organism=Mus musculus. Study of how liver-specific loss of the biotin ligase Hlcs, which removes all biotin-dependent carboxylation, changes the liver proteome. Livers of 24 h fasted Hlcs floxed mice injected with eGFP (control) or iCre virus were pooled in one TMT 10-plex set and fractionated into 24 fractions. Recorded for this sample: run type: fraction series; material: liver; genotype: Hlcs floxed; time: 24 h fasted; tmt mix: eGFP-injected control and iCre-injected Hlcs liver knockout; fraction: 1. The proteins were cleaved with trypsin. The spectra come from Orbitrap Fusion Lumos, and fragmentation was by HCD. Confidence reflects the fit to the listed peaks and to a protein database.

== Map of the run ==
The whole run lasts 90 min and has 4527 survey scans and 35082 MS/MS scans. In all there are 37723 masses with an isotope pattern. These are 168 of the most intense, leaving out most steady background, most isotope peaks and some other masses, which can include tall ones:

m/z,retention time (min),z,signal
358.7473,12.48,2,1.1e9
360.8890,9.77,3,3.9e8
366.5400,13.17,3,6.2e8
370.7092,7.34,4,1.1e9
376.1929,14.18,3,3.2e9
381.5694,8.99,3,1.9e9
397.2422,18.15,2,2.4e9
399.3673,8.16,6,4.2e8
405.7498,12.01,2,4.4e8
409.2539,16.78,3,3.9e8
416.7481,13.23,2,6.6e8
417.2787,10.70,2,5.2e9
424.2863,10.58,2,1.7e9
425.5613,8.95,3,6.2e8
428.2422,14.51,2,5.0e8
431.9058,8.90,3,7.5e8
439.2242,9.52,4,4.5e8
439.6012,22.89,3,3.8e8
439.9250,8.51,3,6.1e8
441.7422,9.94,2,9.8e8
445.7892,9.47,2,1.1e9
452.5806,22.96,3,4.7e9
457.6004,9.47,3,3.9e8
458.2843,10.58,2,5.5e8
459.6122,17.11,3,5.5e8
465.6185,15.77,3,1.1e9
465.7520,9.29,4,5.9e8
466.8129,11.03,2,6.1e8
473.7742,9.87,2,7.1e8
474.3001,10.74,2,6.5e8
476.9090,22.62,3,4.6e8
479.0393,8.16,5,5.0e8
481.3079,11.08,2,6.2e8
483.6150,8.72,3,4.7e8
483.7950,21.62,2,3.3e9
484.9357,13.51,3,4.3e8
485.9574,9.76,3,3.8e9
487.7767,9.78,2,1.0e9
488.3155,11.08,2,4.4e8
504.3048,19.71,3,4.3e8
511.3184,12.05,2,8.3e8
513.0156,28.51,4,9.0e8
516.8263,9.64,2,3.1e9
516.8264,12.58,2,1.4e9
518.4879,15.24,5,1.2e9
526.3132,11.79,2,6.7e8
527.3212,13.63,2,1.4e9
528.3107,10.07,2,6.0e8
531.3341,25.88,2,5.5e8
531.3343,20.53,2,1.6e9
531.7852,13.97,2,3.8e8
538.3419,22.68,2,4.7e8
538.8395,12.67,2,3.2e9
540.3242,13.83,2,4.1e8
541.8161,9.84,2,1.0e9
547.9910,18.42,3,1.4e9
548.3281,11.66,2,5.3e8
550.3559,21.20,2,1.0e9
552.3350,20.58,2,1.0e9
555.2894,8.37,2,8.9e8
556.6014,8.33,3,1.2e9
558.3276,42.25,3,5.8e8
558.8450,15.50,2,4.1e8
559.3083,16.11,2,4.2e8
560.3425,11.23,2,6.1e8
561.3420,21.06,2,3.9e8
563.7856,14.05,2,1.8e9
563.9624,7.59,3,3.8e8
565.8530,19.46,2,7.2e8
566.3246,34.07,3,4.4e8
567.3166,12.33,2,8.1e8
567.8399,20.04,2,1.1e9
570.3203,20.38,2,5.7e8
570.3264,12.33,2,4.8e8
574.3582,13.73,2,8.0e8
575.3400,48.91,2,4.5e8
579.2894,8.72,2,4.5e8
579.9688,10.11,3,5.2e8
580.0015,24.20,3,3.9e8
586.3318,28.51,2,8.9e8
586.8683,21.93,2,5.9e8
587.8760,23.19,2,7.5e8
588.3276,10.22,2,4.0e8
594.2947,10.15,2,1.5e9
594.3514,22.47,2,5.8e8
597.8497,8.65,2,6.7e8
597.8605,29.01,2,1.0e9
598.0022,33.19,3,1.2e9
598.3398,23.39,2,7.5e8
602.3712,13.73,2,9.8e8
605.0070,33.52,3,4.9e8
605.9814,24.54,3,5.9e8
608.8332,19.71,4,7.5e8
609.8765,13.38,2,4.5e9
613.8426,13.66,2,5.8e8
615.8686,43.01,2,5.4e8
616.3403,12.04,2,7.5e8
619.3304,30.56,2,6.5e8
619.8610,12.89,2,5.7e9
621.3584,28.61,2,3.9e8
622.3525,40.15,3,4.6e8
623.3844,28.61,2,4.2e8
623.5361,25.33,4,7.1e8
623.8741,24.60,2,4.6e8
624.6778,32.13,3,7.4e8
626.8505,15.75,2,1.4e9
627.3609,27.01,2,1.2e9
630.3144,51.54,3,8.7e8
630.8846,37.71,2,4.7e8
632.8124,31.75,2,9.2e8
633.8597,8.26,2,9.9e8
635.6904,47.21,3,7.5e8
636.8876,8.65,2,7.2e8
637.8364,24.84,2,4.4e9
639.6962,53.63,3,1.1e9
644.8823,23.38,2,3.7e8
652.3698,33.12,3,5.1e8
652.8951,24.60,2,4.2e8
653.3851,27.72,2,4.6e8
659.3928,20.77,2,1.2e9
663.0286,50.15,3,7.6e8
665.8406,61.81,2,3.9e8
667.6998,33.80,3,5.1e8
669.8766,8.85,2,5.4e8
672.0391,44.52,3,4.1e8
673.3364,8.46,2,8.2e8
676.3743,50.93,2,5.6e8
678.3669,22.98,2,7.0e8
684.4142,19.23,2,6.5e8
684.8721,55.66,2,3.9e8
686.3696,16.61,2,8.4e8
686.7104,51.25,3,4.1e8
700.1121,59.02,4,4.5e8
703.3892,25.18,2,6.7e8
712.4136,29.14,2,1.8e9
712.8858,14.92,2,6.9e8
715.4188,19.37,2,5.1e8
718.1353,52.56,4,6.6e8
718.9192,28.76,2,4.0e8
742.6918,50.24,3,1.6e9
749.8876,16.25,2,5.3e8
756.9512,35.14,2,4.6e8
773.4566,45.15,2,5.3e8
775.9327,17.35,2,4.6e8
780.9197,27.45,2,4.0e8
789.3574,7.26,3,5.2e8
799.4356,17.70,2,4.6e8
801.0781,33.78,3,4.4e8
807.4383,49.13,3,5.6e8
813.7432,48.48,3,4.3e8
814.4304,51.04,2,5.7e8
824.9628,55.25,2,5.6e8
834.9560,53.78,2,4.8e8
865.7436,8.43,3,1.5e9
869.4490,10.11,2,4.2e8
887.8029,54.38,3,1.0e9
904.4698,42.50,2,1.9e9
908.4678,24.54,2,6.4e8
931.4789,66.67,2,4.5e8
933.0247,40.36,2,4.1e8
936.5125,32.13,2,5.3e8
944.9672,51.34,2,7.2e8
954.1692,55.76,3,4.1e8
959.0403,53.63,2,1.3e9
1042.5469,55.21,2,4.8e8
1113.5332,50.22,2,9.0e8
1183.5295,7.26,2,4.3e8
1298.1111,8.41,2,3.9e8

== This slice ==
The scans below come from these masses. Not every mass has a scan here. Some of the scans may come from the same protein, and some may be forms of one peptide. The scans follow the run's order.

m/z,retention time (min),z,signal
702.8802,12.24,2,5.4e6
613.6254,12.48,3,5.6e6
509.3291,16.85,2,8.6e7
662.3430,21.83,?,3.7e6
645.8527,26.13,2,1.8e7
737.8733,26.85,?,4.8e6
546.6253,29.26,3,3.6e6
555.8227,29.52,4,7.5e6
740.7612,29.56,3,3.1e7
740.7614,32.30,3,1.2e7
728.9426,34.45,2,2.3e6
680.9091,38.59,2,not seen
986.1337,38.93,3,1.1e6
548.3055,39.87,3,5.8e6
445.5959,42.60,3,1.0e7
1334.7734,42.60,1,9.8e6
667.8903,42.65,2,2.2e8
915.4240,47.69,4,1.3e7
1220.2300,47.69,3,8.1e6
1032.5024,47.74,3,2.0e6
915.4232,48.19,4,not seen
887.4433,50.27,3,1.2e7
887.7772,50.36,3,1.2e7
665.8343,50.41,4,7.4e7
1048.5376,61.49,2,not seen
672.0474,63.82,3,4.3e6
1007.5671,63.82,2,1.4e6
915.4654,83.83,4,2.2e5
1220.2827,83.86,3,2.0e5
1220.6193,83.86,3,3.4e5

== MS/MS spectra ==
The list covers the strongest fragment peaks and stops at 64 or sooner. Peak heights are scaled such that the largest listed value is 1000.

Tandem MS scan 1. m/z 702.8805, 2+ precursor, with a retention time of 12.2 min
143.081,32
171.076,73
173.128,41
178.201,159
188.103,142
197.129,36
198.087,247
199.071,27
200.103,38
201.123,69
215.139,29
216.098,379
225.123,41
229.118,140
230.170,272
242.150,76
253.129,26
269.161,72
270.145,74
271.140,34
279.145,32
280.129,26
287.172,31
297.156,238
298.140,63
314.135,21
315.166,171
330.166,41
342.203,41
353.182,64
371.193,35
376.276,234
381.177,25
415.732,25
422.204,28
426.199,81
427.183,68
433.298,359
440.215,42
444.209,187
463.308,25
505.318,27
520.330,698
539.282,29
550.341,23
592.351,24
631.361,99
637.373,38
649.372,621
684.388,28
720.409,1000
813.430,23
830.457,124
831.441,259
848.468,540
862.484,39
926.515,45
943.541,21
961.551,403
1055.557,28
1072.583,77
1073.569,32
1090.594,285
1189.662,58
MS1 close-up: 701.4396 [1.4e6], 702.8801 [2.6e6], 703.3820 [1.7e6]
Peak annotations: y1 +K[+229.1629] = 376.276; y2 +G = 433.298; y3 +S = 520.330; y4 +E = 649.372; y5 +A = 720.409; y6 +Q = 848.468; y7 +L = 961.551; y8 +E = 1090.594; y9 +V = 1189.662; b2 +NT = 216.098; b3 +V = 315.166; b4 +E = 444.209; y4-H2O = 631.361; y6-H2O = 830.457; y6-NH3 = 831.441; y6-H2O++ = 415.732; y7-H2O = 943.541; y8-H2O = 1072.583; y8-NH3 = 1073.569; b2-H2O = 198.087; b2-NH3 = 199.071; b3-H2O = 297.156; b3-NH3 = 298.140; b4-H2O = 426.199; b4-NH3 = 427.183; b5-H2O = 539.282; a2 = 188.103; a3 = 287.172; internal-TV-CO = 173.128; internal-QA = 200.103; internal-TV = 201.123; internal-VE = 229.118; internal-LQ = 242.150; internal-TVE = 330.166; internal-VEL = 342.203; internal-ELQ-H2O = 353.182; internal-ELQ = 371.193; whole tag = 230.170
Best match: NTVELQAESGK[+229.1629]
Confidence: near certain
Protein: Protein phosphatase 1G (Ppm1g, Q61074)

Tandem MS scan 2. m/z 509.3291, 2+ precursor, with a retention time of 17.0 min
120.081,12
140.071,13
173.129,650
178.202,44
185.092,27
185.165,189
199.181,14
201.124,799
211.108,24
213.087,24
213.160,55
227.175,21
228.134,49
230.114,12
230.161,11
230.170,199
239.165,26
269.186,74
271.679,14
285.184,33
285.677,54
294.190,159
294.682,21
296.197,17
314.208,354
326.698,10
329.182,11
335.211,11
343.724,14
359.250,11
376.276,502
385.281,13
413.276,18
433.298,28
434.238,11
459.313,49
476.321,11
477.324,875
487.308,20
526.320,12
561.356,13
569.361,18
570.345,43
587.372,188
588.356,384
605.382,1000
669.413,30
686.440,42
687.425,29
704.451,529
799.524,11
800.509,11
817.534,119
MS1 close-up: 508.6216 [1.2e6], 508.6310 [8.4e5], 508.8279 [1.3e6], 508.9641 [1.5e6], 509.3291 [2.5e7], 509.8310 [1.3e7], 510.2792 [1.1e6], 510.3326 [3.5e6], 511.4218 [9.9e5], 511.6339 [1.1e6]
Peak annotations: y1 +K[+229.1629] = 376.276; y2 +T = 477.324; y3 +Q = 605.382; y4 +V = 704.451; y5 +L = 817.534; b2 +SL = 201.124; b3 +L = 314.208; b4 +V = 413.276; y1-NH3 = 359.250; y2-H2O = 459.313; y3-H2O = 587.372; y3-NH3 = 588.356; y4-H2O = 686.440; y4-NH3 = 687.425; y4-H2O++ = 343.724; y5-H2O = 799.524; y5-NH3 = 800.509; b3-H2O = 296.197; a2 = 173.129; a4 = 385.281; internal-LV-CO = 185.165; internal-LL-CO = 199.181; internal-LV = 213.160; internal-LL = 227.175; internal-VQ = 228.134; internal-QT = 230.114; internal-VQT = 329.182; whole tag = 230.170
Best match: SLLVQTK[+229.1629]
Confidence: near certain
Protein: Large ribosomal subunit protein uL3 (Rpl3, P27659)

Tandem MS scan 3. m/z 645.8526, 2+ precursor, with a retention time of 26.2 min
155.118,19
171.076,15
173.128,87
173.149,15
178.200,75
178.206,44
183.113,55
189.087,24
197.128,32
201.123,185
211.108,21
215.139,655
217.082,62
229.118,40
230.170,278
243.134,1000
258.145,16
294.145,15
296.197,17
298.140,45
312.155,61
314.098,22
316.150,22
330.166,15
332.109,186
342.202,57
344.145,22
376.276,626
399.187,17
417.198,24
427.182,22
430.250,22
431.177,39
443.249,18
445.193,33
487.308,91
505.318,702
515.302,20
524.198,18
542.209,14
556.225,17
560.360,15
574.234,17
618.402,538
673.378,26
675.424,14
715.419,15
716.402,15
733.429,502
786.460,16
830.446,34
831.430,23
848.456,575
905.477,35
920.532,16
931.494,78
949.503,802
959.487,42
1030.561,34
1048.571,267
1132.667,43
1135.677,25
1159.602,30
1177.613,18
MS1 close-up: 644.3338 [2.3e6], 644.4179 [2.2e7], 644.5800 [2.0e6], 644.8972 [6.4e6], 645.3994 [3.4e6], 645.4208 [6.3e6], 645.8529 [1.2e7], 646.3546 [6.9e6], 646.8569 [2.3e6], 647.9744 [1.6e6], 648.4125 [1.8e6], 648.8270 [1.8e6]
Peak annotations: y1 +K[+229.1629] = 376.276; y2 +E = 505.318; y3 +L = 618.402; y4 +D = 733.429; y5 +D = 848.456; y6 +T = 949.503; y7 +V = 1048.571; y8 +E = 1177.613; b2 +LE = 243.134; b3 +V = 342.202; b4 +T = 443.249; y2-H2O = 487.308; y4-H2O = 715.419; y4-NH3 = 716.402; y5-H2O = 830.446; y5-NH3 = 831.430; y6-H2O = 931.494; y7-H2O = 1030.561; y8-H2O = 1159.602; a2 = 215.139; internal-VT-CO = 173.128; internal-VT-H2O = 183.113; internal-TD-CO = 189.087; internal-VT = 201.123; internal-EV-H2O = 211.108; internal-TD = 217.082; internal-EV = 229.118; internal-VTD-H2O = 298.140; internal-EVT-H2O = 312.155; internal-TDD-H2O = 314.098; internal-VTD = 316.150; internal-EVT = 330.166; internal-TDD = 332.109; internal-DDL = 344.145; internal-VTDD = 431.177; internal-EVTD = 445.193; whole tag = 230.170
Best match: LEVTDDLEK[+229.1629]
Confidence: near certain
Protein: Protein phosphatase 1A (Ppm1a, P49443)

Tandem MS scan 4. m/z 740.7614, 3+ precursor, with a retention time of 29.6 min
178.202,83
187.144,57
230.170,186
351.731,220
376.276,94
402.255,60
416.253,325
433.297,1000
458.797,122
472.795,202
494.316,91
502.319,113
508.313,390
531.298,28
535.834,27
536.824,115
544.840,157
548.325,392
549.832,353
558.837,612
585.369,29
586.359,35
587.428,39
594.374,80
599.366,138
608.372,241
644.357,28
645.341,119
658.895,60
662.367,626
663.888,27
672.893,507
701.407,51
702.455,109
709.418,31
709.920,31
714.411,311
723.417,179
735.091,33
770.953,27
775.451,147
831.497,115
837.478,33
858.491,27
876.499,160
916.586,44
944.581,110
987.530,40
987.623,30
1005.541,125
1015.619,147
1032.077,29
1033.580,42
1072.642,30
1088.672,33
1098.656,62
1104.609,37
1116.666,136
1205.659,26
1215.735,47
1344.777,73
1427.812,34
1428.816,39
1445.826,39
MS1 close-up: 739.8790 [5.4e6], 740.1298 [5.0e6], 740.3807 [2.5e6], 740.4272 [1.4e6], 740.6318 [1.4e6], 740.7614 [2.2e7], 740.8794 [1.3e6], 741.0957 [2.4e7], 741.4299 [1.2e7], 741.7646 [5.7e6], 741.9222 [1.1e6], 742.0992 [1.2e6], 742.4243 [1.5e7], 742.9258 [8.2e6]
Peak annotations: y1 +K[+229.1629] = 376.276; y2 +G = 433.297; b1 +[+229.1629]-K[+229.1629] = 587.428; b2 +D = 702.455; b2++ = 351.731; b3 +E = 831.497; b3++ = 416.253; b4 +I = 944.581; b4++ = 472.795; b5 +A = 1015.619; b5++ = 508.313; b6 +T = 1116.666; b6++ = 558.837; b7 +V = 1215.735; b7++ = 608.372; b8 +E = 1344.777; b8++ = 672.893; b9 +T = 1445.826; b9++ = 723.417; y4-NH3 = 644.357; y6-NH3 = 858.491; y7-NH3 = 987.530; b6-H2O = 1098.656; b6-H2O++ = 549.832; b7-H2O++ = 599.366; b8-H2O++ = 663.888; b9-H2O = 1427.812; b9-H2O++ = 714.411; b10-H2O++ = 770.953; a4 = 916.586; a5 = 987.623; a6 = 1088.672; whole tag = 230.170; b9-H2O M+1 = 1428.816
Best match: [+229.1629]-K[+229.1629]DEIATVETINNGK[+229.1629] at M+1
Confidence: very likely
Protein: 4-trimethylaminobutyraldehyde dehydrogenase (Aldh9a1, Q9JLJ2)

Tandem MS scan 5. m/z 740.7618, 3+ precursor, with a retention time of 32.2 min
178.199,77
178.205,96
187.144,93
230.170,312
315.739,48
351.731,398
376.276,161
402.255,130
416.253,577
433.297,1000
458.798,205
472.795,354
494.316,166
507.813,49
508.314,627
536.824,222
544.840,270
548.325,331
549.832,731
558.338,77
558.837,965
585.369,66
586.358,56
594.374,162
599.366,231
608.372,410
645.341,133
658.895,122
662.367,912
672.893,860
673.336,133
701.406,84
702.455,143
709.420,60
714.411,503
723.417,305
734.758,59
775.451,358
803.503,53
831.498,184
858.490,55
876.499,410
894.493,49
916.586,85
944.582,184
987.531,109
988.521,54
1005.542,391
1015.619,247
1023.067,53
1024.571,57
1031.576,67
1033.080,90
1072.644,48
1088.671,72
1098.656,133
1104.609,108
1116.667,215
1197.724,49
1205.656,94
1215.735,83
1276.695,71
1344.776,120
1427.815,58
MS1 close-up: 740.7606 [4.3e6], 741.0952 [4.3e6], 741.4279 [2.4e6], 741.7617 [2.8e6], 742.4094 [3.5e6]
Peak annotations: y1 +K[+229.1629] = 376.276; y2 +G = 433.297; b2 +[+229.1629]-K[+229.1629]D = 702.455; b2++ = 351.731; b3 +E = 831.498; b3++ = 416.253; b4 +I = 944.582; b4++ = 472.795; b5 +A = 1015.619; b5++ = 508.314; b6 +T = 1116.667; b6++ = 558.837; b7 +V = 1215.735; b7++ = 608.372; b8 +E = 1344.776; b8++ = 672.893; b9++ +T = 723.417; y6-NH3 = 858.490; y7-NH3 = 987.531; b6-H2O = 1098.656; b6-H2O++ = 549.832; b7-H2O = 1197.724; b7-H2O++ = 599.366; b9-H2O = 1427.815; b9-H2O++ = 714.411; a3 = 803.503; a4 = 916.586; a6 = 1088.671; parent-NH3+++ = 734.758; whole tag = 230.170
Best match: [+229.1629]-K[+229.1629]DEIATVETINNGK[+229.1629] at M+1
Confidence: very likely
Protein: 4-trimethylaminobutyraldehyde dehydrogenase (Aldh9a1, Q9JLJ2)

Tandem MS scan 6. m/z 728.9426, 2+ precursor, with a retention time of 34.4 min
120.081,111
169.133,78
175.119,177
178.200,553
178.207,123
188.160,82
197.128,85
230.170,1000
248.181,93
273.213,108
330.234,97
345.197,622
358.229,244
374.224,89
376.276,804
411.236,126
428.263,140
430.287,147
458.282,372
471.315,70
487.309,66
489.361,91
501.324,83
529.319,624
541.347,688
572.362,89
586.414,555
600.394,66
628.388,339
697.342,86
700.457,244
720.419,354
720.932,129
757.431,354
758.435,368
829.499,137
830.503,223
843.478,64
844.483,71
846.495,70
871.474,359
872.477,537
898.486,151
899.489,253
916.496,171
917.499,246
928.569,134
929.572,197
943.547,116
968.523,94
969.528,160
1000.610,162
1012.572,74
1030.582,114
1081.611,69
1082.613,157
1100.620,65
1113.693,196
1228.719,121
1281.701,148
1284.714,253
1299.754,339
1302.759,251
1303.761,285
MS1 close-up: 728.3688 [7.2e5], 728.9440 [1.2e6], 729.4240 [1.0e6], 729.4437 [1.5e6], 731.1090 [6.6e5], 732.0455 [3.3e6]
Peak annotations: y1 +K[+229.1629] = 376.276; y2 +I = 489.361; y3 +P = 586.414; y4 +N = 700.457; y5 +E = 829.499; y6 +V = 928.569; b1 +[+229.1629]-D = 345.197; b2 +L = 458.282; b3 +A = 529.319; b4 +V = 628.388; b5 +E = 757.431; b6 +N = 871.474; b7 +P = 968.523; b8 +I = 1081.611; a2 = 430.287; a3 = 501.324; a4 = 600.394; a6 = 843.478; whole tag = 230.170
Best match: [+229.1629]-DLAVENPIK[+229.1629]
Confidence: near certain
Protein: Mitochondrial chaperone BCS1 (Bcs1l, Q9CZP5)

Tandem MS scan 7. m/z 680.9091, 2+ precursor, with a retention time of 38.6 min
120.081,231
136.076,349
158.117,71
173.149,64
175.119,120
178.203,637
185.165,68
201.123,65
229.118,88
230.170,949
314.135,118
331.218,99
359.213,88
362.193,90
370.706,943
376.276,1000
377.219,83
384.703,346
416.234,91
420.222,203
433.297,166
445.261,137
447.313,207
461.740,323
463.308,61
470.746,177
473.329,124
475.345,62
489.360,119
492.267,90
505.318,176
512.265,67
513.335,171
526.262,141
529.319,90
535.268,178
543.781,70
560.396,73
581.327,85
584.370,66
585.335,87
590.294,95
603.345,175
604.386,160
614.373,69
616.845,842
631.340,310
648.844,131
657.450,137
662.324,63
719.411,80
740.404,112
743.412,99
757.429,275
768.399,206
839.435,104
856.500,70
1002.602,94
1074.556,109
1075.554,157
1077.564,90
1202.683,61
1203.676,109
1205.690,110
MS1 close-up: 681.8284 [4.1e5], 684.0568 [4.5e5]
Peak annotations: y1 +K[+229.1629] = 376.276; y2 +E = 505.318; y3 +V = 604.386; y4 +D = 719.411; y7 +GLL = 1002.602; b1 +[+229.1629]-E = 359.213; b2 +G = 416.234; b3 +L = 529.319; b5 +LD = 757.429; b6 +V = 856.500; a1 = 331.218; whole tag = 230.170
Best match: [+229.1629]-EGLLDVEK[+229.1629]
Confidence: near certain
Protein: Guanylate cyclase soluble subunit beta-1 (Gucy1b1, O54865)

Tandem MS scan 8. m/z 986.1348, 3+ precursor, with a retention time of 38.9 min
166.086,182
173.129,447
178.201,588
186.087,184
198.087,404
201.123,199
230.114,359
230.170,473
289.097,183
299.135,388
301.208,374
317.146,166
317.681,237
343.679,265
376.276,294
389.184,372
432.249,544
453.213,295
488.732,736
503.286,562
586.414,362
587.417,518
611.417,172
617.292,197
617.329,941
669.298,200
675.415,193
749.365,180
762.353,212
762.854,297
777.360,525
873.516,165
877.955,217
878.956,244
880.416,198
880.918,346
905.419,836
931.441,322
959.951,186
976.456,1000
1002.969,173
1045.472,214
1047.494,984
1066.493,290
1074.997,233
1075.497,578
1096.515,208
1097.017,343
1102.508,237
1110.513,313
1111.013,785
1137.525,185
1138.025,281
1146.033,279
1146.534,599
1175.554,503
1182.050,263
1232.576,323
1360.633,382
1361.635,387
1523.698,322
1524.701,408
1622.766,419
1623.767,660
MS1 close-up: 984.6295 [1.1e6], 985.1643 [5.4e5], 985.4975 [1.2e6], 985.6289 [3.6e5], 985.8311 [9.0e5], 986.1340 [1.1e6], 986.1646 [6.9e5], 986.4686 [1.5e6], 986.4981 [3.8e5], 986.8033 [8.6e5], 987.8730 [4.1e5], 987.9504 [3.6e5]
Peak annotations: y1 +F = 166.086; b1 +[+229.1629]-A = 301.208; b2 +M = 432.249; b3 +A = 503.286; b4 +N = 617.329; b5 +C[+57.0215] = 777.360; b6 +Q = 905.419; b7 +A = 976.456; b8 +A = 1047.494; b9 +Q = 1175.554; b10 +G = 1232.576; b11 +Q = 1360.633; b12 +Y = 1523.698; b13 +V = 1622.766; b14++ +H = 880.416; b17++ +TGS = 1002.969; b19++ +SG = 1074.997; b20++ +A = 1110.513; b21++ +A = 1146.033; b21-NH3++ = 1137.525; a5 = 749.365; internal-SL-CO = 173.129; internal-AN = 186.087; internal-SL = 201.123; internal-TQ = 230.114; internal-C[+57.0215]Q = 289.097; internal-TQS-H2O = 299.135; internal-TQS = 317.146; whole tag = 230.170; b14++ M+1 = 880.918; b19++ M+1 = 1075.497; b20++ M+1 = 1111.013; b21-NH3++ M+1 = 1138.025; b21++ M+1 = 1146.534; b11 M+1 = 1361.635; b12 M+1 = 1524.701; b13 M+1 = 1623.767
Best match: [+229.1629]-AMANC[+57.0215]QAAQGQYVHTGSSGAAATQSLF
Confidence: near certain
Protein: Fructose-bisphosphate aldolase B (Aldob, Q91Y97)

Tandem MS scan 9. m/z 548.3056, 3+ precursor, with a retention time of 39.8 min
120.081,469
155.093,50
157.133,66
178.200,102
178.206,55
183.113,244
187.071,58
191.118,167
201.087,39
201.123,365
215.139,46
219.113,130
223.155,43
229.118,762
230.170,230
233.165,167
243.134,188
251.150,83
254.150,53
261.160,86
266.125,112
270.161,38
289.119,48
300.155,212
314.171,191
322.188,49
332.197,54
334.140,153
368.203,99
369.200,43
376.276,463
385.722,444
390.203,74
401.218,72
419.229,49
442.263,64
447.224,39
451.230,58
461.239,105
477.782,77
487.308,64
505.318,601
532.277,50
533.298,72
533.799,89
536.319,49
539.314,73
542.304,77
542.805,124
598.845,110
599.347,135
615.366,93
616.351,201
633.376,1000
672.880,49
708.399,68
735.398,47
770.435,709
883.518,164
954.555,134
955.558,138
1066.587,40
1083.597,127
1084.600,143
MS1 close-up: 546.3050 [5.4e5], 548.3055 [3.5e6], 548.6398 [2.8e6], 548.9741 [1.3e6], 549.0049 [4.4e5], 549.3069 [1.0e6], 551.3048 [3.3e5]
Peak annotations: y1 +K[+229.1629] = 376.276; y2 +E = 505.318; y3 +Q = 633.376; y4 +H = 770.435; y4++ = 385.722; y5 +L = 883.518; y5++ = 442.263; y6 +A = 954.555; y6++ = 477.782; y7 +E = 1083.597; y7++ = 542.304; y8++ +I = 598.845; b2 +LD = 229.118; b3 +A = 300.155; b4 +F = 447.224; y2-H2O = 487.308; y3-H2O = 615.366; y3-NH3 = 616.351; y7-H2O++ = 533.298; a2 = 201.123; a4 = 419.229; internal-DA = 187.071; internal-AF-CO = 191.118; internal-EA = 201.087; internal-IE-CO = 215.139; internal-AF = 219.113; internal-LH-CO = 223.155; internal-FI-CO = 233.165; internal-IE = 243.134; internal-LH = 251.150; internal-FI = 261.160; internal-HQ = 266.125; internal-IEA = 314.171; internal-ALH = 322.188; internal-AFI = 332.197; internal-DAF = 334.140; internal-FIE = 390.203; internal-EALH = 451.230; internal-AFIE = 461.239; immonium F = 120.081; whole tag = 230.170; y7-H2O++ M+1 = 533.799; y8++ M+1 = 599.347; y6 M+1 = 955.558; y7 M+1 = 1084.600
Best match: LDAFIEALHQEK[+229.1629]
Confidence: near certain
Protein: Dynamin-like GTPase OPA1, mitochondrial (Opa1, P58281)

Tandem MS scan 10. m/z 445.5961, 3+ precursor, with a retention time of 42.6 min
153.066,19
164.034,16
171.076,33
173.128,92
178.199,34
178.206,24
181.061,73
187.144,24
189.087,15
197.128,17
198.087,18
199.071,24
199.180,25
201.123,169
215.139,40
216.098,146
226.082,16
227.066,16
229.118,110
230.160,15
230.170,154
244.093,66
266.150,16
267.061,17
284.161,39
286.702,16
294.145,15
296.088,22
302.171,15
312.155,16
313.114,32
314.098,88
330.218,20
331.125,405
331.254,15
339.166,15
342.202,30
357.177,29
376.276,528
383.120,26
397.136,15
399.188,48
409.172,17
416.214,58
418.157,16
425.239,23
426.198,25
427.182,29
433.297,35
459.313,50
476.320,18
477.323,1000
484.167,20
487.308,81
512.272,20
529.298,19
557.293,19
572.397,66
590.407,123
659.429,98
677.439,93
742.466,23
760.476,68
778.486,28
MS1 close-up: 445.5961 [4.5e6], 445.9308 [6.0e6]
Peak annotations: y1 +K[+229.1629] = 376.276; y2 +T = 477.323; y3 +L = 590.407; y4 +S = 677.439; y5 +T = 778.486; b2 +SQ = 216.098; b3 +D = 331.125; b5 +LL = 557.293; y2-H2O = 459.313; y2-H2O++ = 230.160; y3-H2O = 572.397; y3-H2O++ = 286.702; y4-H2O = 659.429; y4-H2O++ = 330.218; y5-H2O = 760.476; b2-H2O = 198.087; b2-NH3 = 199.071; b3-H2O = 313.114; b3-NH3 = 314.098; b4-H2O = 426.198; b4-NH3 = 427.182; a5 = 529.298; internal-TS-H2O = 171.076; internal-SL-CO = 173.128; internal-LT-CO = 187.144; internal-TS = 189.087; internal-LT-H2O = 197.128; internal-SL = 201.123; internal-LT = 215.139; internal-DL = 229.118; internal-QD = 244.093; internal-LTS-H2O = 284.161; internal-LTS = 302.171; internal-DLL = 342.202; internal-QDL = 357.177; whole tag = 230.170
Best match: SQDLLTSLTK[+229.1629]
Confidence: near certain
Protein: Cytochrome P450 2F2 (Cyp2f2, P33267)

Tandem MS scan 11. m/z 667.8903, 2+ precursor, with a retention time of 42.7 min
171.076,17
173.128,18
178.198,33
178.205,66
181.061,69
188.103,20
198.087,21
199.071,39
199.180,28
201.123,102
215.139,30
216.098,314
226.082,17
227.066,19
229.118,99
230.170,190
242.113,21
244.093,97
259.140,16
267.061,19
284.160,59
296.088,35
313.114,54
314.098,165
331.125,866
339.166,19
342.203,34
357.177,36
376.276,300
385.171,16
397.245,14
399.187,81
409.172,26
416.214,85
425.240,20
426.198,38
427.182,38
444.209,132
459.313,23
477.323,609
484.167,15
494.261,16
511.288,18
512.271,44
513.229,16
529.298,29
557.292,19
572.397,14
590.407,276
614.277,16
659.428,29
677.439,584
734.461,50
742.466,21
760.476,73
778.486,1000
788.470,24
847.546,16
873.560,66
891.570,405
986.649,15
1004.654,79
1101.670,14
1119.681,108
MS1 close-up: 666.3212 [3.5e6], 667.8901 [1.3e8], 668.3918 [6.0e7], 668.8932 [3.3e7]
The same neutral mass as scan 10, in a different charge state and at about the same time. Recurring here: scan 10's b2, b3, b5, y1, y2, y3, y4 and y5.
Peak annotations: y1 +K[+229.1629] = 376.276; y2 +T = 477.323; y3 +L = 590.407; y4 +S = 677.439; y5 +T = 778.486; y6 +L = 891.570; y7 +L = 1004.654; y8 +D = 1119.681; b2 +SQ = 216.098; b3 +D = 331.125; b4 +L = 444.209; b5 +L = 557.292; y2-H2O = 459.313; y3-H2O = 572.397; y4-H2O = 659.428; y5-H2O = 760.476; y6-H2O = 873.560; y7-H2O = 986.649; y8-H2O = 1101.670; b2-H2O = 198.087; b2-NH3 = 199.071; b3-H2O = 313.114; b3-NH3 = 314.098; b4-H2O = 426.198; b4-NH3 = 427.182; a2 = 188.103; a4 = 416.214; a5 = 529.298; internal-SL-CO = 173.128; internal-SL = 201.123; internal-LT = 215.139; internal-DL = 229.118; internal-QD = 244.093; internal-DLL = 342.203; internal-QDL = 357.177; whole tag = 230.170
Best match: SQDLLTSLTK[+229.1629]
Confidence: near certain
Protein: Cytochrome P450 2F2 (Cyp2f2, P33267)

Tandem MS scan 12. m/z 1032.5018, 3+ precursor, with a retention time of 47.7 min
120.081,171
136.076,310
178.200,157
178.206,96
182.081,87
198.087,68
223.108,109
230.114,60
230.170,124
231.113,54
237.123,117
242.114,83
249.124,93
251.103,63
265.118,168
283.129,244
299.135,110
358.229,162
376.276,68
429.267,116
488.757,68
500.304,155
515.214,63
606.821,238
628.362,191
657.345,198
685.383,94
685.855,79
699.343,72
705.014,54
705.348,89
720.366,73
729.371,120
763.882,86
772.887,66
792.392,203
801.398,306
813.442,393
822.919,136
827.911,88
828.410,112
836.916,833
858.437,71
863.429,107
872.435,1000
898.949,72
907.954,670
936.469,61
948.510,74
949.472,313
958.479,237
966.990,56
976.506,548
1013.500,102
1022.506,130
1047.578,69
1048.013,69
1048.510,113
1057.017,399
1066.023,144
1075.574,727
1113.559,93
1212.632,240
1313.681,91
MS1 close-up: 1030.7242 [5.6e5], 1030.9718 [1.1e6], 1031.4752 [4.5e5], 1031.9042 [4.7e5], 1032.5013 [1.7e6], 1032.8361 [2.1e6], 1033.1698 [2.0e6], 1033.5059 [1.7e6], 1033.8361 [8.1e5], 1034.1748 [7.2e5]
Peak annotations: y1 +Y = 182.081; y2 +T = 283.129; b1 +[+229.1629]-Q = 358.229; b2 +A = 429.267; b3 +A = 500.304; b4 +Q = 628.362; b5 +G = 685.383; b6 +Q = 813.442; b7 +Y = 976.506; b8 +V = 1075.574; b9 +H = 1212.632; b9++ = 606.821; b10 +T = 1313.681; b10++ = 657.345; b11++ +G = 685.855; b12++ +S = 729.371; b13++ +S = 772.887; b14++ +G = 801.398; b15++ +A = 836.916; b16++ +A = 872.435; b17++ +A = 907.954; b18++ +T = 958.479; b19++ +Q = 1022.506; b20++ +S = 1066.023; y2-H2O = 265.118; y4-H2O = 515.214; b12-H2O++ = 720.366; b13-H2O++ = 763.882; b14-H2O++ = 792.392; b15-H2O++ = 827.911; b15-NH3++ = 828.410; b16-H2O++ = 863.429; b17-H2O++ = 898.949; b18-H2O++ = 949.472; b19-H2O++ = 1013.500; b20-H2O++ = 1057.017; b21-H2O++ = 1113.559; a7 = 948.510; a8 = 1047.578; internal-SY-CO = 223.108; internal-TQ = 230.114; internal-FT-H2O = 231.113; internal-FT = 249.124; internal-SY = 251.103; immonium F = 120.081; immonium Y = 136.076; whole tag = 230.170
Best match: [+229.1629]-QAAQGQYVHTGSSGAAATQSLFTASYTY
Confidence: near certain
Protein: Fructose-bisphosphate aldolase B (Aldob, Q91Y97)

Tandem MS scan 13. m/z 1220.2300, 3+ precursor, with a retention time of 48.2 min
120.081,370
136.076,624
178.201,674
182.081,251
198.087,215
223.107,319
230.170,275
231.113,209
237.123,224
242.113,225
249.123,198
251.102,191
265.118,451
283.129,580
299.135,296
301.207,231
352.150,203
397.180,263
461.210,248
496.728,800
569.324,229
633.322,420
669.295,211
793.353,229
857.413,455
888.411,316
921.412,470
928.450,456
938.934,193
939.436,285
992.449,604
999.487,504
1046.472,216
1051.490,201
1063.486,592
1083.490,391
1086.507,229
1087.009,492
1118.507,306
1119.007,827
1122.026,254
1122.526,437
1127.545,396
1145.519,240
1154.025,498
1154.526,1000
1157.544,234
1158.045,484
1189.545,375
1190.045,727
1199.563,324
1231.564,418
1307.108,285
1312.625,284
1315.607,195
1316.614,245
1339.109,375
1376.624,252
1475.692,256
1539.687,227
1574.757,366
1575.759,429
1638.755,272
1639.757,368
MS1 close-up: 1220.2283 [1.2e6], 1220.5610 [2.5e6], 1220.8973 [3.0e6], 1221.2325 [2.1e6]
Against scan 12, the neutral mass is about 563.18 Da heavier. Recurring here: scan 12's y1 and y2. Shifted by that mass: scan 12's b1 to 921.412 (b6 here), b2 to 992.449 (b7 here), b3 to 1063.486 (b8 here), b6 to 1376.624 (b11 here), b7 to 1539.687 (b12 here).
Peak annotations: y1 +Y = 182.081; y2 +T = 283.129; b1 +[+229.1629]-A = 301.207; b4 +M[+15.9949]AN = 633.322; b5 +C[+57.0215] = 793.353; b6 +Q = 921.412; b7 +A = 992.449; b8 +A = 1063.486; b11 +QGQ = 1376.624; b12 +Y = 1539.687; b13 +V = 1638.755; b14++ +H = 888.411; b15++ +T = 938.934; b20++ = 1118.507; b21++ +A = 1154.025; b22++ +A = 1189.545; y2-H2O = 265.118; y21-H2O++ = 1051.490; b4-CH4SO = 569.324; b6-CH4SO = 857.413; b7-CH4SO = 928.450; b8-CH4SO = 999.487; b9-CH4SO = 1127.545; b11-CH4SO = 1312.625; b12-CH4SO = 1475.692; b13-CH4SO = 1574.757; b21-NH3++ = 1145.519; b25-NH3++ = 1339.109; internal-SYT = 352.150; immonium F = 120.081; immonium Y = 136.076; whole tag = 230.170; b15++ M+1 = 939.436; b21++ M+1 = 1154.526; b22++ M+1 = 1190.045; b13-CH4SO M+1 = 1575.759; b13 M+1 = 1639.757
Best match: [+229.1629]-AM[+15.9949]ANC[+57.0215]QAAQGQYVHTGSSGAAATQSLFTASYTY
Confidence: near certain
Protein: Fructose-bisphosphate aldolase B (Aldob, Q91Y97)

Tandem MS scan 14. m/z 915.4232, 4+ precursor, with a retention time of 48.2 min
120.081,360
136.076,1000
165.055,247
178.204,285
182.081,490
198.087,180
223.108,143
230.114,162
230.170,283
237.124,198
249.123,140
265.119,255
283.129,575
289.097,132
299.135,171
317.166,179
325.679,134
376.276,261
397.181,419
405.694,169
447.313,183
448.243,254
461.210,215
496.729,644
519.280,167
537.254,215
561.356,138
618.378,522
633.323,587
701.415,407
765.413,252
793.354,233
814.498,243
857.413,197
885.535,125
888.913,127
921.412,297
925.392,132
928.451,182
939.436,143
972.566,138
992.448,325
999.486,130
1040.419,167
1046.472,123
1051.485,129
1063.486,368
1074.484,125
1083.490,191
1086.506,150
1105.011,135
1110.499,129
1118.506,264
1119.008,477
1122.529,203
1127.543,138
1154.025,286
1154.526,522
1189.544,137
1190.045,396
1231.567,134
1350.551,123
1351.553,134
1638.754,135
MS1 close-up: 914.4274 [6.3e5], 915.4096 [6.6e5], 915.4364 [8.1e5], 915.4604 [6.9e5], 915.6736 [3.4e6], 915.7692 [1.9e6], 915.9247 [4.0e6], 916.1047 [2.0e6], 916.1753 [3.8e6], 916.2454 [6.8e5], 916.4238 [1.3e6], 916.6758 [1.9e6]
Same neutral mass as scan 13, at another charge and at about the same time. The peaks in common include that scan's b7, b8, b13, b20++, b21++, b22++, y1 and y2.
Peak annotations: y1 +Y = 182.081; y2 +T = 283.129; b2 +[+229.1629]-AM[+15.9949] = 448.243; b3 +A = 519.280; b4 +N = 633.323; b5 +C[+57.0215] = 793.354; b6 +Q = 921.412; b7 +A = 992.448; b8 +A = 1063.486; b13 = 1638.754; b20++ = 1118.506; b21++ +A = 1154.025; b22++ +A = 1189.544; y2-H2O = 265.119; y21-H2O++ = 1051.485; b6-CH4SO = 857.413; b7-CH4SO = 928.451; b8-CH4SO = 999.486; b9-CH4SO = 1127.543; b19-NH3++ = 1074.484; immonium F = 120.081; immonium Y = 136.076; whole tag = 230.170; b20++ M+1 = 1119.008; b21++ M+1 = 1154.526
Best match: [+229.1629]-AM[+15.9949]ANC[+57.0215]QAAQGQYVHTGSSGAAATQSLFTASYTY
Confidence: very likely
Protein: Fructose-bisphosphate aldolase B (Aldob, Q91Y97)

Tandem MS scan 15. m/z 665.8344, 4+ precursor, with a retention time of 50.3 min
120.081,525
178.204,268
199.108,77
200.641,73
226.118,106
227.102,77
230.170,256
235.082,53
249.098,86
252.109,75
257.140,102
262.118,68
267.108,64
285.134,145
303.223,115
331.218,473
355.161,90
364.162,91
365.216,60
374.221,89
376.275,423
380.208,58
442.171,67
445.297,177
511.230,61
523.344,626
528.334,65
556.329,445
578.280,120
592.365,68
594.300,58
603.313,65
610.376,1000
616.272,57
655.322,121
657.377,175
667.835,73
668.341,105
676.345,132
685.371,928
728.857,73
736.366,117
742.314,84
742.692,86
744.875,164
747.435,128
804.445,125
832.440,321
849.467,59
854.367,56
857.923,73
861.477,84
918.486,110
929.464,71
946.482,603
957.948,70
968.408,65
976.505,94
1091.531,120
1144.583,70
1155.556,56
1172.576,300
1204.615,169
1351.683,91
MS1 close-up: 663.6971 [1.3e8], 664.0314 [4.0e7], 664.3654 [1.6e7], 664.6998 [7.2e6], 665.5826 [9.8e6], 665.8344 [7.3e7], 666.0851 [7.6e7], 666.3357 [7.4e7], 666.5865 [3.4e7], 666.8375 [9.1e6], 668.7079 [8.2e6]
Peak annotations: y1 +K[+229.1629] = 376.275; y2 +F = 523.344; y3 +S = 610.376; y4 +H = 747.435; y4++ = 374.221; y5 +N = 861.477; y6 +D = 976.505; y7 +D = 1091.531; y8 +L = 1204.615; y9 +F = 1351.683; y9++ = 676.345; y10++ +H = 744.875; y12++ +PE = 857.923; b1 +[+229.1629]-T = 331.218; b3 +PQ = 556.329; b4 +E = 685.371; b5 +F = 832.440; b6 +N = 946.482; b8 +PE = 1172.576; b9++ +H = 655.322; b10++ +F = 728.857; y3-H2O = 592.365; y4-H2O++ = 365.216; y8-NH3++ = 594.300; y9-NH3++ = 667.835; y10-NH3++ = 736.366; b4-NH3 = 668.341; b6-NH3 = 929.464; b8-NH3 = 1155.556; a1 = 303.223; a3 = 528.334; a4 = 657.377; a5 = 804.445; a6 = 918.486; a8 = 1144.583; internal-PE-CO = 199.108; internal-PQ = 226.118; internal-PE = 227.102; internal-EH-H2O = 249.098; internal-NH = 252.109; internal-HF-CO = 257.140; internal-FN = 262.118; internal-EH = 267.108; internal-HF = 285.134; internal-PQE = 355.161; internal-PEH = 364.162; internal-PEHF = 511.230; internal-PQEFN = 616.272; immonium F = 120.081; whole tag = 230.170
Best match: [+229.1629]-TPQEFNPEHFLDDNHSFK[+229.1629]
Confidence: near certain
Protein: Cytochrome P450 2F2 (Cyp2f2, P33267)

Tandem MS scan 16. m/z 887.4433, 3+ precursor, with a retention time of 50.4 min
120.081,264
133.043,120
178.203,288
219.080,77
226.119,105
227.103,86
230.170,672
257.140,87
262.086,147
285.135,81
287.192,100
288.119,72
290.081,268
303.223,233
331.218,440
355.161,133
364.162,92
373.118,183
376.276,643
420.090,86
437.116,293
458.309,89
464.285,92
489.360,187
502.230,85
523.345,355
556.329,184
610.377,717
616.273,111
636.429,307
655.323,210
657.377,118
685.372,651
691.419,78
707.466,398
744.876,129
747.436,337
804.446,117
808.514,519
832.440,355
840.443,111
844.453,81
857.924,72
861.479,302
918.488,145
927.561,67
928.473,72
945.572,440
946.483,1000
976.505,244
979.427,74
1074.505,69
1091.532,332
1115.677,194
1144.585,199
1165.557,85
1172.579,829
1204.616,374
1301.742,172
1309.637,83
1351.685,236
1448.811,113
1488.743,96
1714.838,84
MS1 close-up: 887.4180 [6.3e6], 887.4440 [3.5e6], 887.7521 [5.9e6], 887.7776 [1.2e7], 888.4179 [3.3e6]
Same neutral mass as scan 15, in a different charge state and at about the same time. Recurring here: scan 15's y4, y5, y6, y7, y8, y9, y10++ and y12++.
Peak annotations: y1 +K[+229.1629] = 376.276; y2 +F = 523.345; y3 +S = 610.377; y4 +H = 747.436; y5 +N = 861.479; y6 +D = 976.505; y7 +D = 1091.532; y8 +L = 1204.616; y9 +F = 1351.685; y10 +H = 1488.743; y10++ = 744.876; y12 +PE = 1714.838; y12++ = 857.924; y17++ = 1165.557; b1 +[+229.1629]-T = 331.218; b3 +PQ = 556.329; b4 +E = 685.372; b5 +F = 832.440; b6 +N = 946.483; b8 +PE = 1172.579; b9 +H = 1309.637; b9++ = 655.323; y5-NH3 = 844.453; y7-NH3 = 1074.505; b6-H2O = 928.473; a1 = 303.223; a4 = 657.377; a5 = 804.446; a6 = 918.488; a8 = 1144.585; internal-PQ = 226.119; internal-PE = 227.103; internal-HF-CO = 257.140; internal-HF = 285.135; internal-PQE = 355.161; internal-PEH = 364.162; internal-PQEF = 502.230; internal-PQEFN = 616.273; immonium F = 120.081; whole tag = 230.170
Best match: [+229.1629]-TPQEFNPEHFLDDNHSFK[+229.1629]
Confidence: near certain
Protein: Cytochrome P450 2F2 (Cyp2f2, P33267)

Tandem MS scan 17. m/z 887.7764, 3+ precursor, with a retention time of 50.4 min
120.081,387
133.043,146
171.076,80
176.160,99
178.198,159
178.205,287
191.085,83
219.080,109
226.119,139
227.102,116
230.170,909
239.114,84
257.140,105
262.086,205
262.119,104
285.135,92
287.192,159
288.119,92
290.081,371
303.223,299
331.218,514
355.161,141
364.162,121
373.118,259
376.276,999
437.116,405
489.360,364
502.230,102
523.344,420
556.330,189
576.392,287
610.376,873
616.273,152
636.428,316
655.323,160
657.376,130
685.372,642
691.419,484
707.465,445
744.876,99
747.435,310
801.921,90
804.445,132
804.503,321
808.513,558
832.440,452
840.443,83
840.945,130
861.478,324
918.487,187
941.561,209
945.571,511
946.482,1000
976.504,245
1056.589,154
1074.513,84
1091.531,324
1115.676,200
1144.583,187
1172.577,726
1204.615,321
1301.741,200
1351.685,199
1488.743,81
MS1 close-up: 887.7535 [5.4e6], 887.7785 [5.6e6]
Peak annotations: y1 +K[+229.1629] = 376.276; y2 +F = 523.344; y3 +S = 610.376; y4 +H = 747.435; y5 +N = 861.478; y6 +D = 976.504; y7 +D = 1091.531; y8 +L = 1204.615; y9 +F = 1351.685; y10 +H = 1488.743; y10++ = 744.876; b1 +[+229.1629]-T = 331.218; b3 +PQ = 556.330; b4 +E = 685.372; b5 +F = 832.440; b6 +N = 946.482; b8 +PE = 1172.577; b9++ +H = 655.323; y7-NH3 = 1074.513; a1 = 303.223; a4 = 657.376; a5 = 804.445; a6 = 918.487; a8 = 1144.583; internal-PQ = 226.119; internal-PE = 227.102; internal-HF-CO = 257.140; internal-FN = 262.119; internal-HF = 285.135; internal-PQE = 355.161; internal-PEH = 364.162; internal-PQEF = 502.230; internal-PQEFN = 616.273; immonium F = 120.081; whole tag = 230.170
Best match: [+229.1629]-TPQEFNPEHFLDDNHSFK[+229.1629] at M+1
Confidence: near certain
Protein: Cytochrome P450 2F2 (Cyp2f2, P33267)

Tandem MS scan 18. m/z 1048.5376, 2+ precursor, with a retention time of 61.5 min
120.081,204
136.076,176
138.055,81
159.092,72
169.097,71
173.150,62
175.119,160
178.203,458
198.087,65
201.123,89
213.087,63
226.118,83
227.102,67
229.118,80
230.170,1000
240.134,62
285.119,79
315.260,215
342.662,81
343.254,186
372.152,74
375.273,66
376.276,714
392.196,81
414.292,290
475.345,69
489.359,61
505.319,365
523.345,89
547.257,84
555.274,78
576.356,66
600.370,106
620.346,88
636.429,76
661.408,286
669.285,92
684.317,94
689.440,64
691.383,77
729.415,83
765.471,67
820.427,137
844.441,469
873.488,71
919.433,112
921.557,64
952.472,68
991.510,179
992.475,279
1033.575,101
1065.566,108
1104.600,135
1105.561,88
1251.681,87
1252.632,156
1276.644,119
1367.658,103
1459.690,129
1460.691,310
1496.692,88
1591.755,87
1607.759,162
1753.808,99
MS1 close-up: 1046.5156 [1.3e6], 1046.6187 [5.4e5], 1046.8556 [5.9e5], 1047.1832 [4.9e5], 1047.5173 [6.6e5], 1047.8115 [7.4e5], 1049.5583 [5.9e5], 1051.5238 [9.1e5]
Peak annotations: y1 +K[+229.1629] = 376.276; y2 +E = 505.319; y3 +D = 620.346; y4 +A = 691.383; y5 +E = 820.427; y7 +GD = 992.475; y8 +L = 1105.561; y9 +F = 1252.632; y10 +D = 1367.658; y11 +E = 1496.692; y13 +AW = 1753.808; b1 +[+229.1629]-I = 343.254; b2 +A = 414.292; b3 +W = 600.370; b4 +E = 729.415; b5 +D = 844.441; b6 +F = 991.510; b7 +L = 1104.600; b9 +GD = 1276.644; b12 +EAD = 1591.755; a1 = 315.260; immonium F = 120.081; immonium W = 159.092; whole tag = 230.170
Best match: [+229.1629]-IAWEDFLGDEADEK[+229.1629]
Confidence: near certain
Protein: Claudin domain-containing protein 1 (Cldnd1, Q9CQX5)

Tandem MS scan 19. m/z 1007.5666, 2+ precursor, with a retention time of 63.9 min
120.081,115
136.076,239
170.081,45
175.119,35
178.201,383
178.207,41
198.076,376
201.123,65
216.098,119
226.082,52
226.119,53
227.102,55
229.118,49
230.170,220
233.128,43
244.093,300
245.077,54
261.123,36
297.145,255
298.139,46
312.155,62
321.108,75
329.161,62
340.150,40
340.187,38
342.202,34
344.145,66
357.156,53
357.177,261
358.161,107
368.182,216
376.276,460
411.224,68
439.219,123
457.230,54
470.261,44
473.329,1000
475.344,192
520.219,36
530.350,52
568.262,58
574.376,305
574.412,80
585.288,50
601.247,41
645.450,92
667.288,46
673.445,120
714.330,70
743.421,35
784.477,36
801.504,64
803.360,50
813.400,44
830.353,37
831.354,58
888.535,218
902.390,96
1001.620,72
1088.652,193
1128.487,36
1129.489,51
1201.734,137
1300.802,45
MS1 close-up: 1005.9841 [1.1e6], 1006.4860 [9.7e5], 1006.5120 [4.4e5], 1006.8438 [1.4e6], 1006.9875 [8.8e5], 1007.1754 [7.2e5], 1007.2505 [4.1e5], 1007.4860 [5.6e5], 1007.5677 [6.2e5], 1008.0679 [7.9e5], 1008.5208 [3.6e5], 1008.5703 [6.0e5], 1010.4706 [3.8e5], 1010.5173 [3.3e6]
Peak annotations: y1 +K[+229.1629] = 376.276; y2 +P = 473.329; y3 +T = 574.376; y4 +V = 673.445; y5 +Q = 801.504; y6 +S = 888.535; y7 +L = 1001.620; y8 +S = 1088.652; y9 +I = 1201.734; y10 +V = 1300.802; b2 +NE = 244.093; b3 +I = 357.177; b4 +L = 470.261; b5 +D = 585.288; b6 +E = 714.330; b7 +V = 813.400; y5-NH3 = 784.477; b2-H2O = 226.082; b3-NH3 = 340.150; b5-NH3 = 568.262; a2 = 216.098; internal-IS = 201.123; internal-LD = 229.118; internal-DE = 245.077; internal-ILD = 342.202; internal-DEV = 344.145; internal-LDE = 358.161; internal-LDEV = 457.230; whole tag = 230.170
Best match: NEILDEVISLSQVTPK[+229.1629]
Confidence: near certain
Protein: Dynamin-like GTPase OPA1, mitochondrial (Opa1, P58281)

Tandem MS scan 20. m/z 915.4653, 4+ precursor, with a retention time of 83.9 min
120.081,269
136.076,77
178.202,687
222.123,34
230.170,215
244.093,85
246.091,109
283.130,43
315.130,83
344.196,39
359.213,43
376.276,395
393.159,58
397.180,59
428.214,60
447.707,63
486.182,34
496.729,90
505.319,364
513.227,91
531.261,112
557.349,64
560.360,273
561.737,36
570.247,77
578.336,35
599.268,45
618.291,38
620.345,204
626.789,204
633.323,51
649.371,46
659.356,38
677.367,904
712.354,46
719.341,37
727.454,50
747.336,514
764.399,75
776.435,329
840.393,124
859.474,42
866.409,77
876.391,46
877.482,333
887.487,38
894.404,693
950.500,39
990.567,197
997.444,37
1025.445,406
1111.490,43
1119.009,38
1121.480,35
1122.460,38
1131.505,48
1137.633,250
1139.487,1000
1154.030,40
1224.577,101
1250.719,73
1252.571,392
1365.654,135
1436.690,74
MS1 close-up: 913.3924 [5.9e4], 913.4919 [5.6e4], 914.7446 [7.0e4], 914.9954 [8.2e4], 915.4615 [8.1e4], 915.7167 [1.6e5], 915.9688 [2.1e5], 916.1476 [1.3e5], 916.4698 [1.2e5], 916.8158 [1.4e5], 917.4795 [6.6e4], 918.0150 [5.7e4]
Peak annotations: y1 +K[+229.1629] = 376.276; y2 +E = 505.319; y3 +D = 620.345; y4 +G = 677.367; y5 +V = 776.435; y6 +T = 877.482; y7 +L = 990.567; y8 +F = 1137.633; y9 +L = 1250.719; b1 +[+229.1629]-E = 359.213; b3 +GD = 531.261; b4 +S = 618.291; b5 +E = 747.336; b6 +F = 894.404; b7 +M = 1025.445; b8 +N = 1139.487; b9 +I = 1252.571; b10 +I = 1365.654; b11 +A = 1436.690; y4-H2O = 659.356; y6-H2O = 859.474; b6-H2O = 876.391; b8-H2O = 1121.480; b8-NH3 = 1122.460; a5 = 719.341; a6 = 866.409; a7 = 997.444; a8 = 1111.490; a9 = 1224.577; internal-NE = 244.093; internal-MN = 246.091; internal-ANE = 315.130; internal-FMN = 393.159; internal-IANE = 428.214; immonium F = 120.081; whole tag = 230.170
Best match: [+229.1629]-EGDSEFMNIIANEIGSEETLLFLTVGDEK[+229.1629]
Confidence: near certain
Protein: Alanyl-tRNA editing protein Aarsd1 (Aarsd1, Q3THG9)

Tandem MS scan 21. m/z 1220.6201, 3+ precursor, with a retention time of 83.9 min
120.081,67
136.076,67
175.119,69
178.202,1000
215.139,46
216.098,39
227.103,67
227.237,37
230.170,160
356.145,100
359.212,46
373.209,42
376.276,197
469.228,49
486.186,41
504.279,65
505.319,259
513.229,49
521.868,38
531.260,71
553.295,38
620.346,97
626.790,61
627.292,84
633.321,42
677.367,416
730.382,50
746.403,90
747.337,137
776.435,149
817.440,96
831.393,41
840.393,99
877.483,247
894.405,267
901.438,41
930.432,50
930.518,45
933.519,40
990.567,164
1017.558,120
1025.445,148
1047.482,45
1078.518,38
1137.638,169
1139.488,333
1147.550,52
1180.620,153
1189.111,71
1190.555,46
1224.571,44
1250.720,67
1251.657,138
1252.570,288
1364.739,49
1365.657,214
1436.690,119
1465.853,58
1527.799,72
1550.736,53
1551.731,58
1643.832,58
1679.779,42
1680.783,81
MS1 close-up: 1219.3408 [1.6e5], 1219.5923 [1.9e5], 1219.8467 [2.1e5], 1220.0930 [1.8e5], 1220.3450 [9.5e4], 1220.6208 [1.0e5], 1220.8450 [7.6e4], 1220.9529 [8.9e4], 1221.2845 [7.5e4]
Peak annotations: y1 +K[+229.1629] = 376.276; y2 +E = 505.319; y3 +D = 620.346; y4 +G = 677.367; y5 +V = 776.435; y6 +T = 877.483; y7 +L = 990.567; y8 +F = 1137.638; y9 +L = 1250.720; b1 +[+229.1629]-E = 359.212; b3 +GD = 531.260; b5 +SE = 747.337; b6 +F = 894.405; b7 +M = 1025.445; b8 +N = 1139.488; b9 +I = 1252.570; b10 +I = 1365.657; b11 +A = 1436.690; b12 +N = 1550.736; b13 +E = 1679.779; a9 = 1224.571; internal-TL = 215.139; immonium F = 120.081; whole tag = 230.170; b12 M+1 = 1551.731; b13 M+1 = 1680.783
Best match: [+229.1629]-EGDSEFMNIIANEIGSEETLLFLTVGDEK[+229.1629] at M+1
Confidence: near certain
Protein: Alanyl-tRNA editing protein Aarsd1 (Aarsd1, Q3THG9)

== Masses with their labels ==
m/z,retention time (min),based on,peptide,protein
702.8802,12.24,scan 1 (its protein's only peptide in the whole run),NTVELQAESGK[+229.1629],Ppm1g (rests on one peptide)
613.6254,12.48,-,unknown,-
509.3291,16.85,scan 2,SLLVQTK[+229.1629],Rpl3
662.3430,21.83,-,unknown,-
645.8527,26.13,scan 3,LEVTDDLEK[+229.1629],Ppm1a
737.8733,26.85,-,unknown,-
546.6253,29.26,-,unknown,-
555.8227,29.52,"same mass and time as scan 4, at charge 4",[+229.1629]-K[+229.1629]DEIATVETINNGK[+229.1629] at M+1,Aldh9a1
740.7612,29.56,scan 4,[+229.1629]-K[+229.1629]DEIATVETINNGK[+229.1629] at M+1,Aldh9a1
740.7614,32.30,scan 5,[+229.1629]-K[+229.1629]DEIATVETINNGK[+229.1629] at M+1,Aldh9a1
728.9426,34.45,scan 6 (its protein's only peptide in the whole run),[+229.1629]-DLAVENPIK[+229.1629],Bcs1l (rests on one peptide)
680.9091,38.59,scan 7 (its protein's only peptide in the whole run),[+229.1629]-EGLLDVEK[+229.1629],Gucy1b1 (rests on one peptide)
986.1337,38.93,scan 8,[+229.1629]-AMANC[+57.0215]QAAQGQYVHTGSSGAAATQSLF,Aldob
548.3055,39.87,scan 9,LDAFIEALHQEK[+229.1629],Opa1
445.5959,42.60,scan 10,SQDLLTSLTK[+229.1629],Cyp2f2
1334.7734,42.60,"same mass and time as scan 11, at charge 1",SQDLLTSLTK[+229.1629],Cyp2f2
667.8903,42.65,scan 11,SQDLLTSLTK[+229.1629],Cyp2f2
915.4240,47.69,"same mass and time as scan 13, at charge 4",[+229.1629]-AM[+15.9949]ANC[+57.0215]QAAQGQYVHTGSSGAAATQSLFTASYTY,Aldob
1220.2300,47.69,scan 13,[+229.1629]-AM[+15.9949]ANC[+57.0215]QAAQGQYVHTGSSGAAATQSLFTASYTY,Aldob
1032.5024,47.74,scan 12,[+229.1629]-QAAQGQYVHTGSSGAAATQSLFTASYTY,Aldob
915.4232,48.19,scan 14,[+229.1629]-AM[+15.9949]ANC[+57.0215]QAAQGQYVHTGSSGAAATQSLFTASYTY,Aldob
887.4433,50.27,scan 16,[+229.1629]-TPQEFNPEHFLDDNHSFK[+229.1629],Cyp2f2
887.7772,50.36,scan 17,[+229.1629]-TPQEFNPEHFLDDNHSFK[+229.1629] at M+1,Cyp2f2
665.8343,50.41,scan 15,[+229.1629]-TPQEFNPEHFLDDNHSFK[+229.1629],Cyp2f2
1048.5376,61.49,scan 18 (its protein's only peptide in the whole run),[+229.1629]-IAWEDFLGDEADEK[+229.1629],Cldnd1 (rests on one peptide)
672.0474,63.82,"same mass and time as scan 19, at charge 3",NEILDEVISLSQVTPK[+229.1629],Opa1
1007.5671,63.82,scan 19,NEILDEVISLSQVTPK[+229.1629],Opa1
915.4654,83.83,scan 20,[+229.1629]-EGDSEFMNIIANEIGSEETLLFLTVGDEK[+229.1629],Aarsd1
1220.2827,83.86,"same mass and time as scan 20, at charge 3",[+229.1629]-EGDSEFMNIIANEIGSEETLLFLTVGDEK[+229.1629],Aarsd1
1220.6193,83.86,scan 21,[+229.1629]-EGDSEFMNIIANEIGSEETLLFLTVGDEK[+229.1629] at M+1,Aarsd1

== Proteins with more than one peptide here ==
- Scans 8, 12, 13 and 14: 3 peptides of Fructose-bisphosphate aldolase B (Aldob, Q91Y97). These scans cover residues 332-364 of its 364 residues.
- Scans 9 and 19: 2 peptides of Dynamin-like GTPase OPA1, mitochondrial (Opa1, P58281). These scans cover residues 599-614 and 949-960 of its 960 residues.
- Scans 10, 11, 15, 16 and 17: 2 peptides of Cytochrome P450 2F2 (Cyp2f2, P33267). These scans cover residues 48-57 and 404-421 of its 491 residues.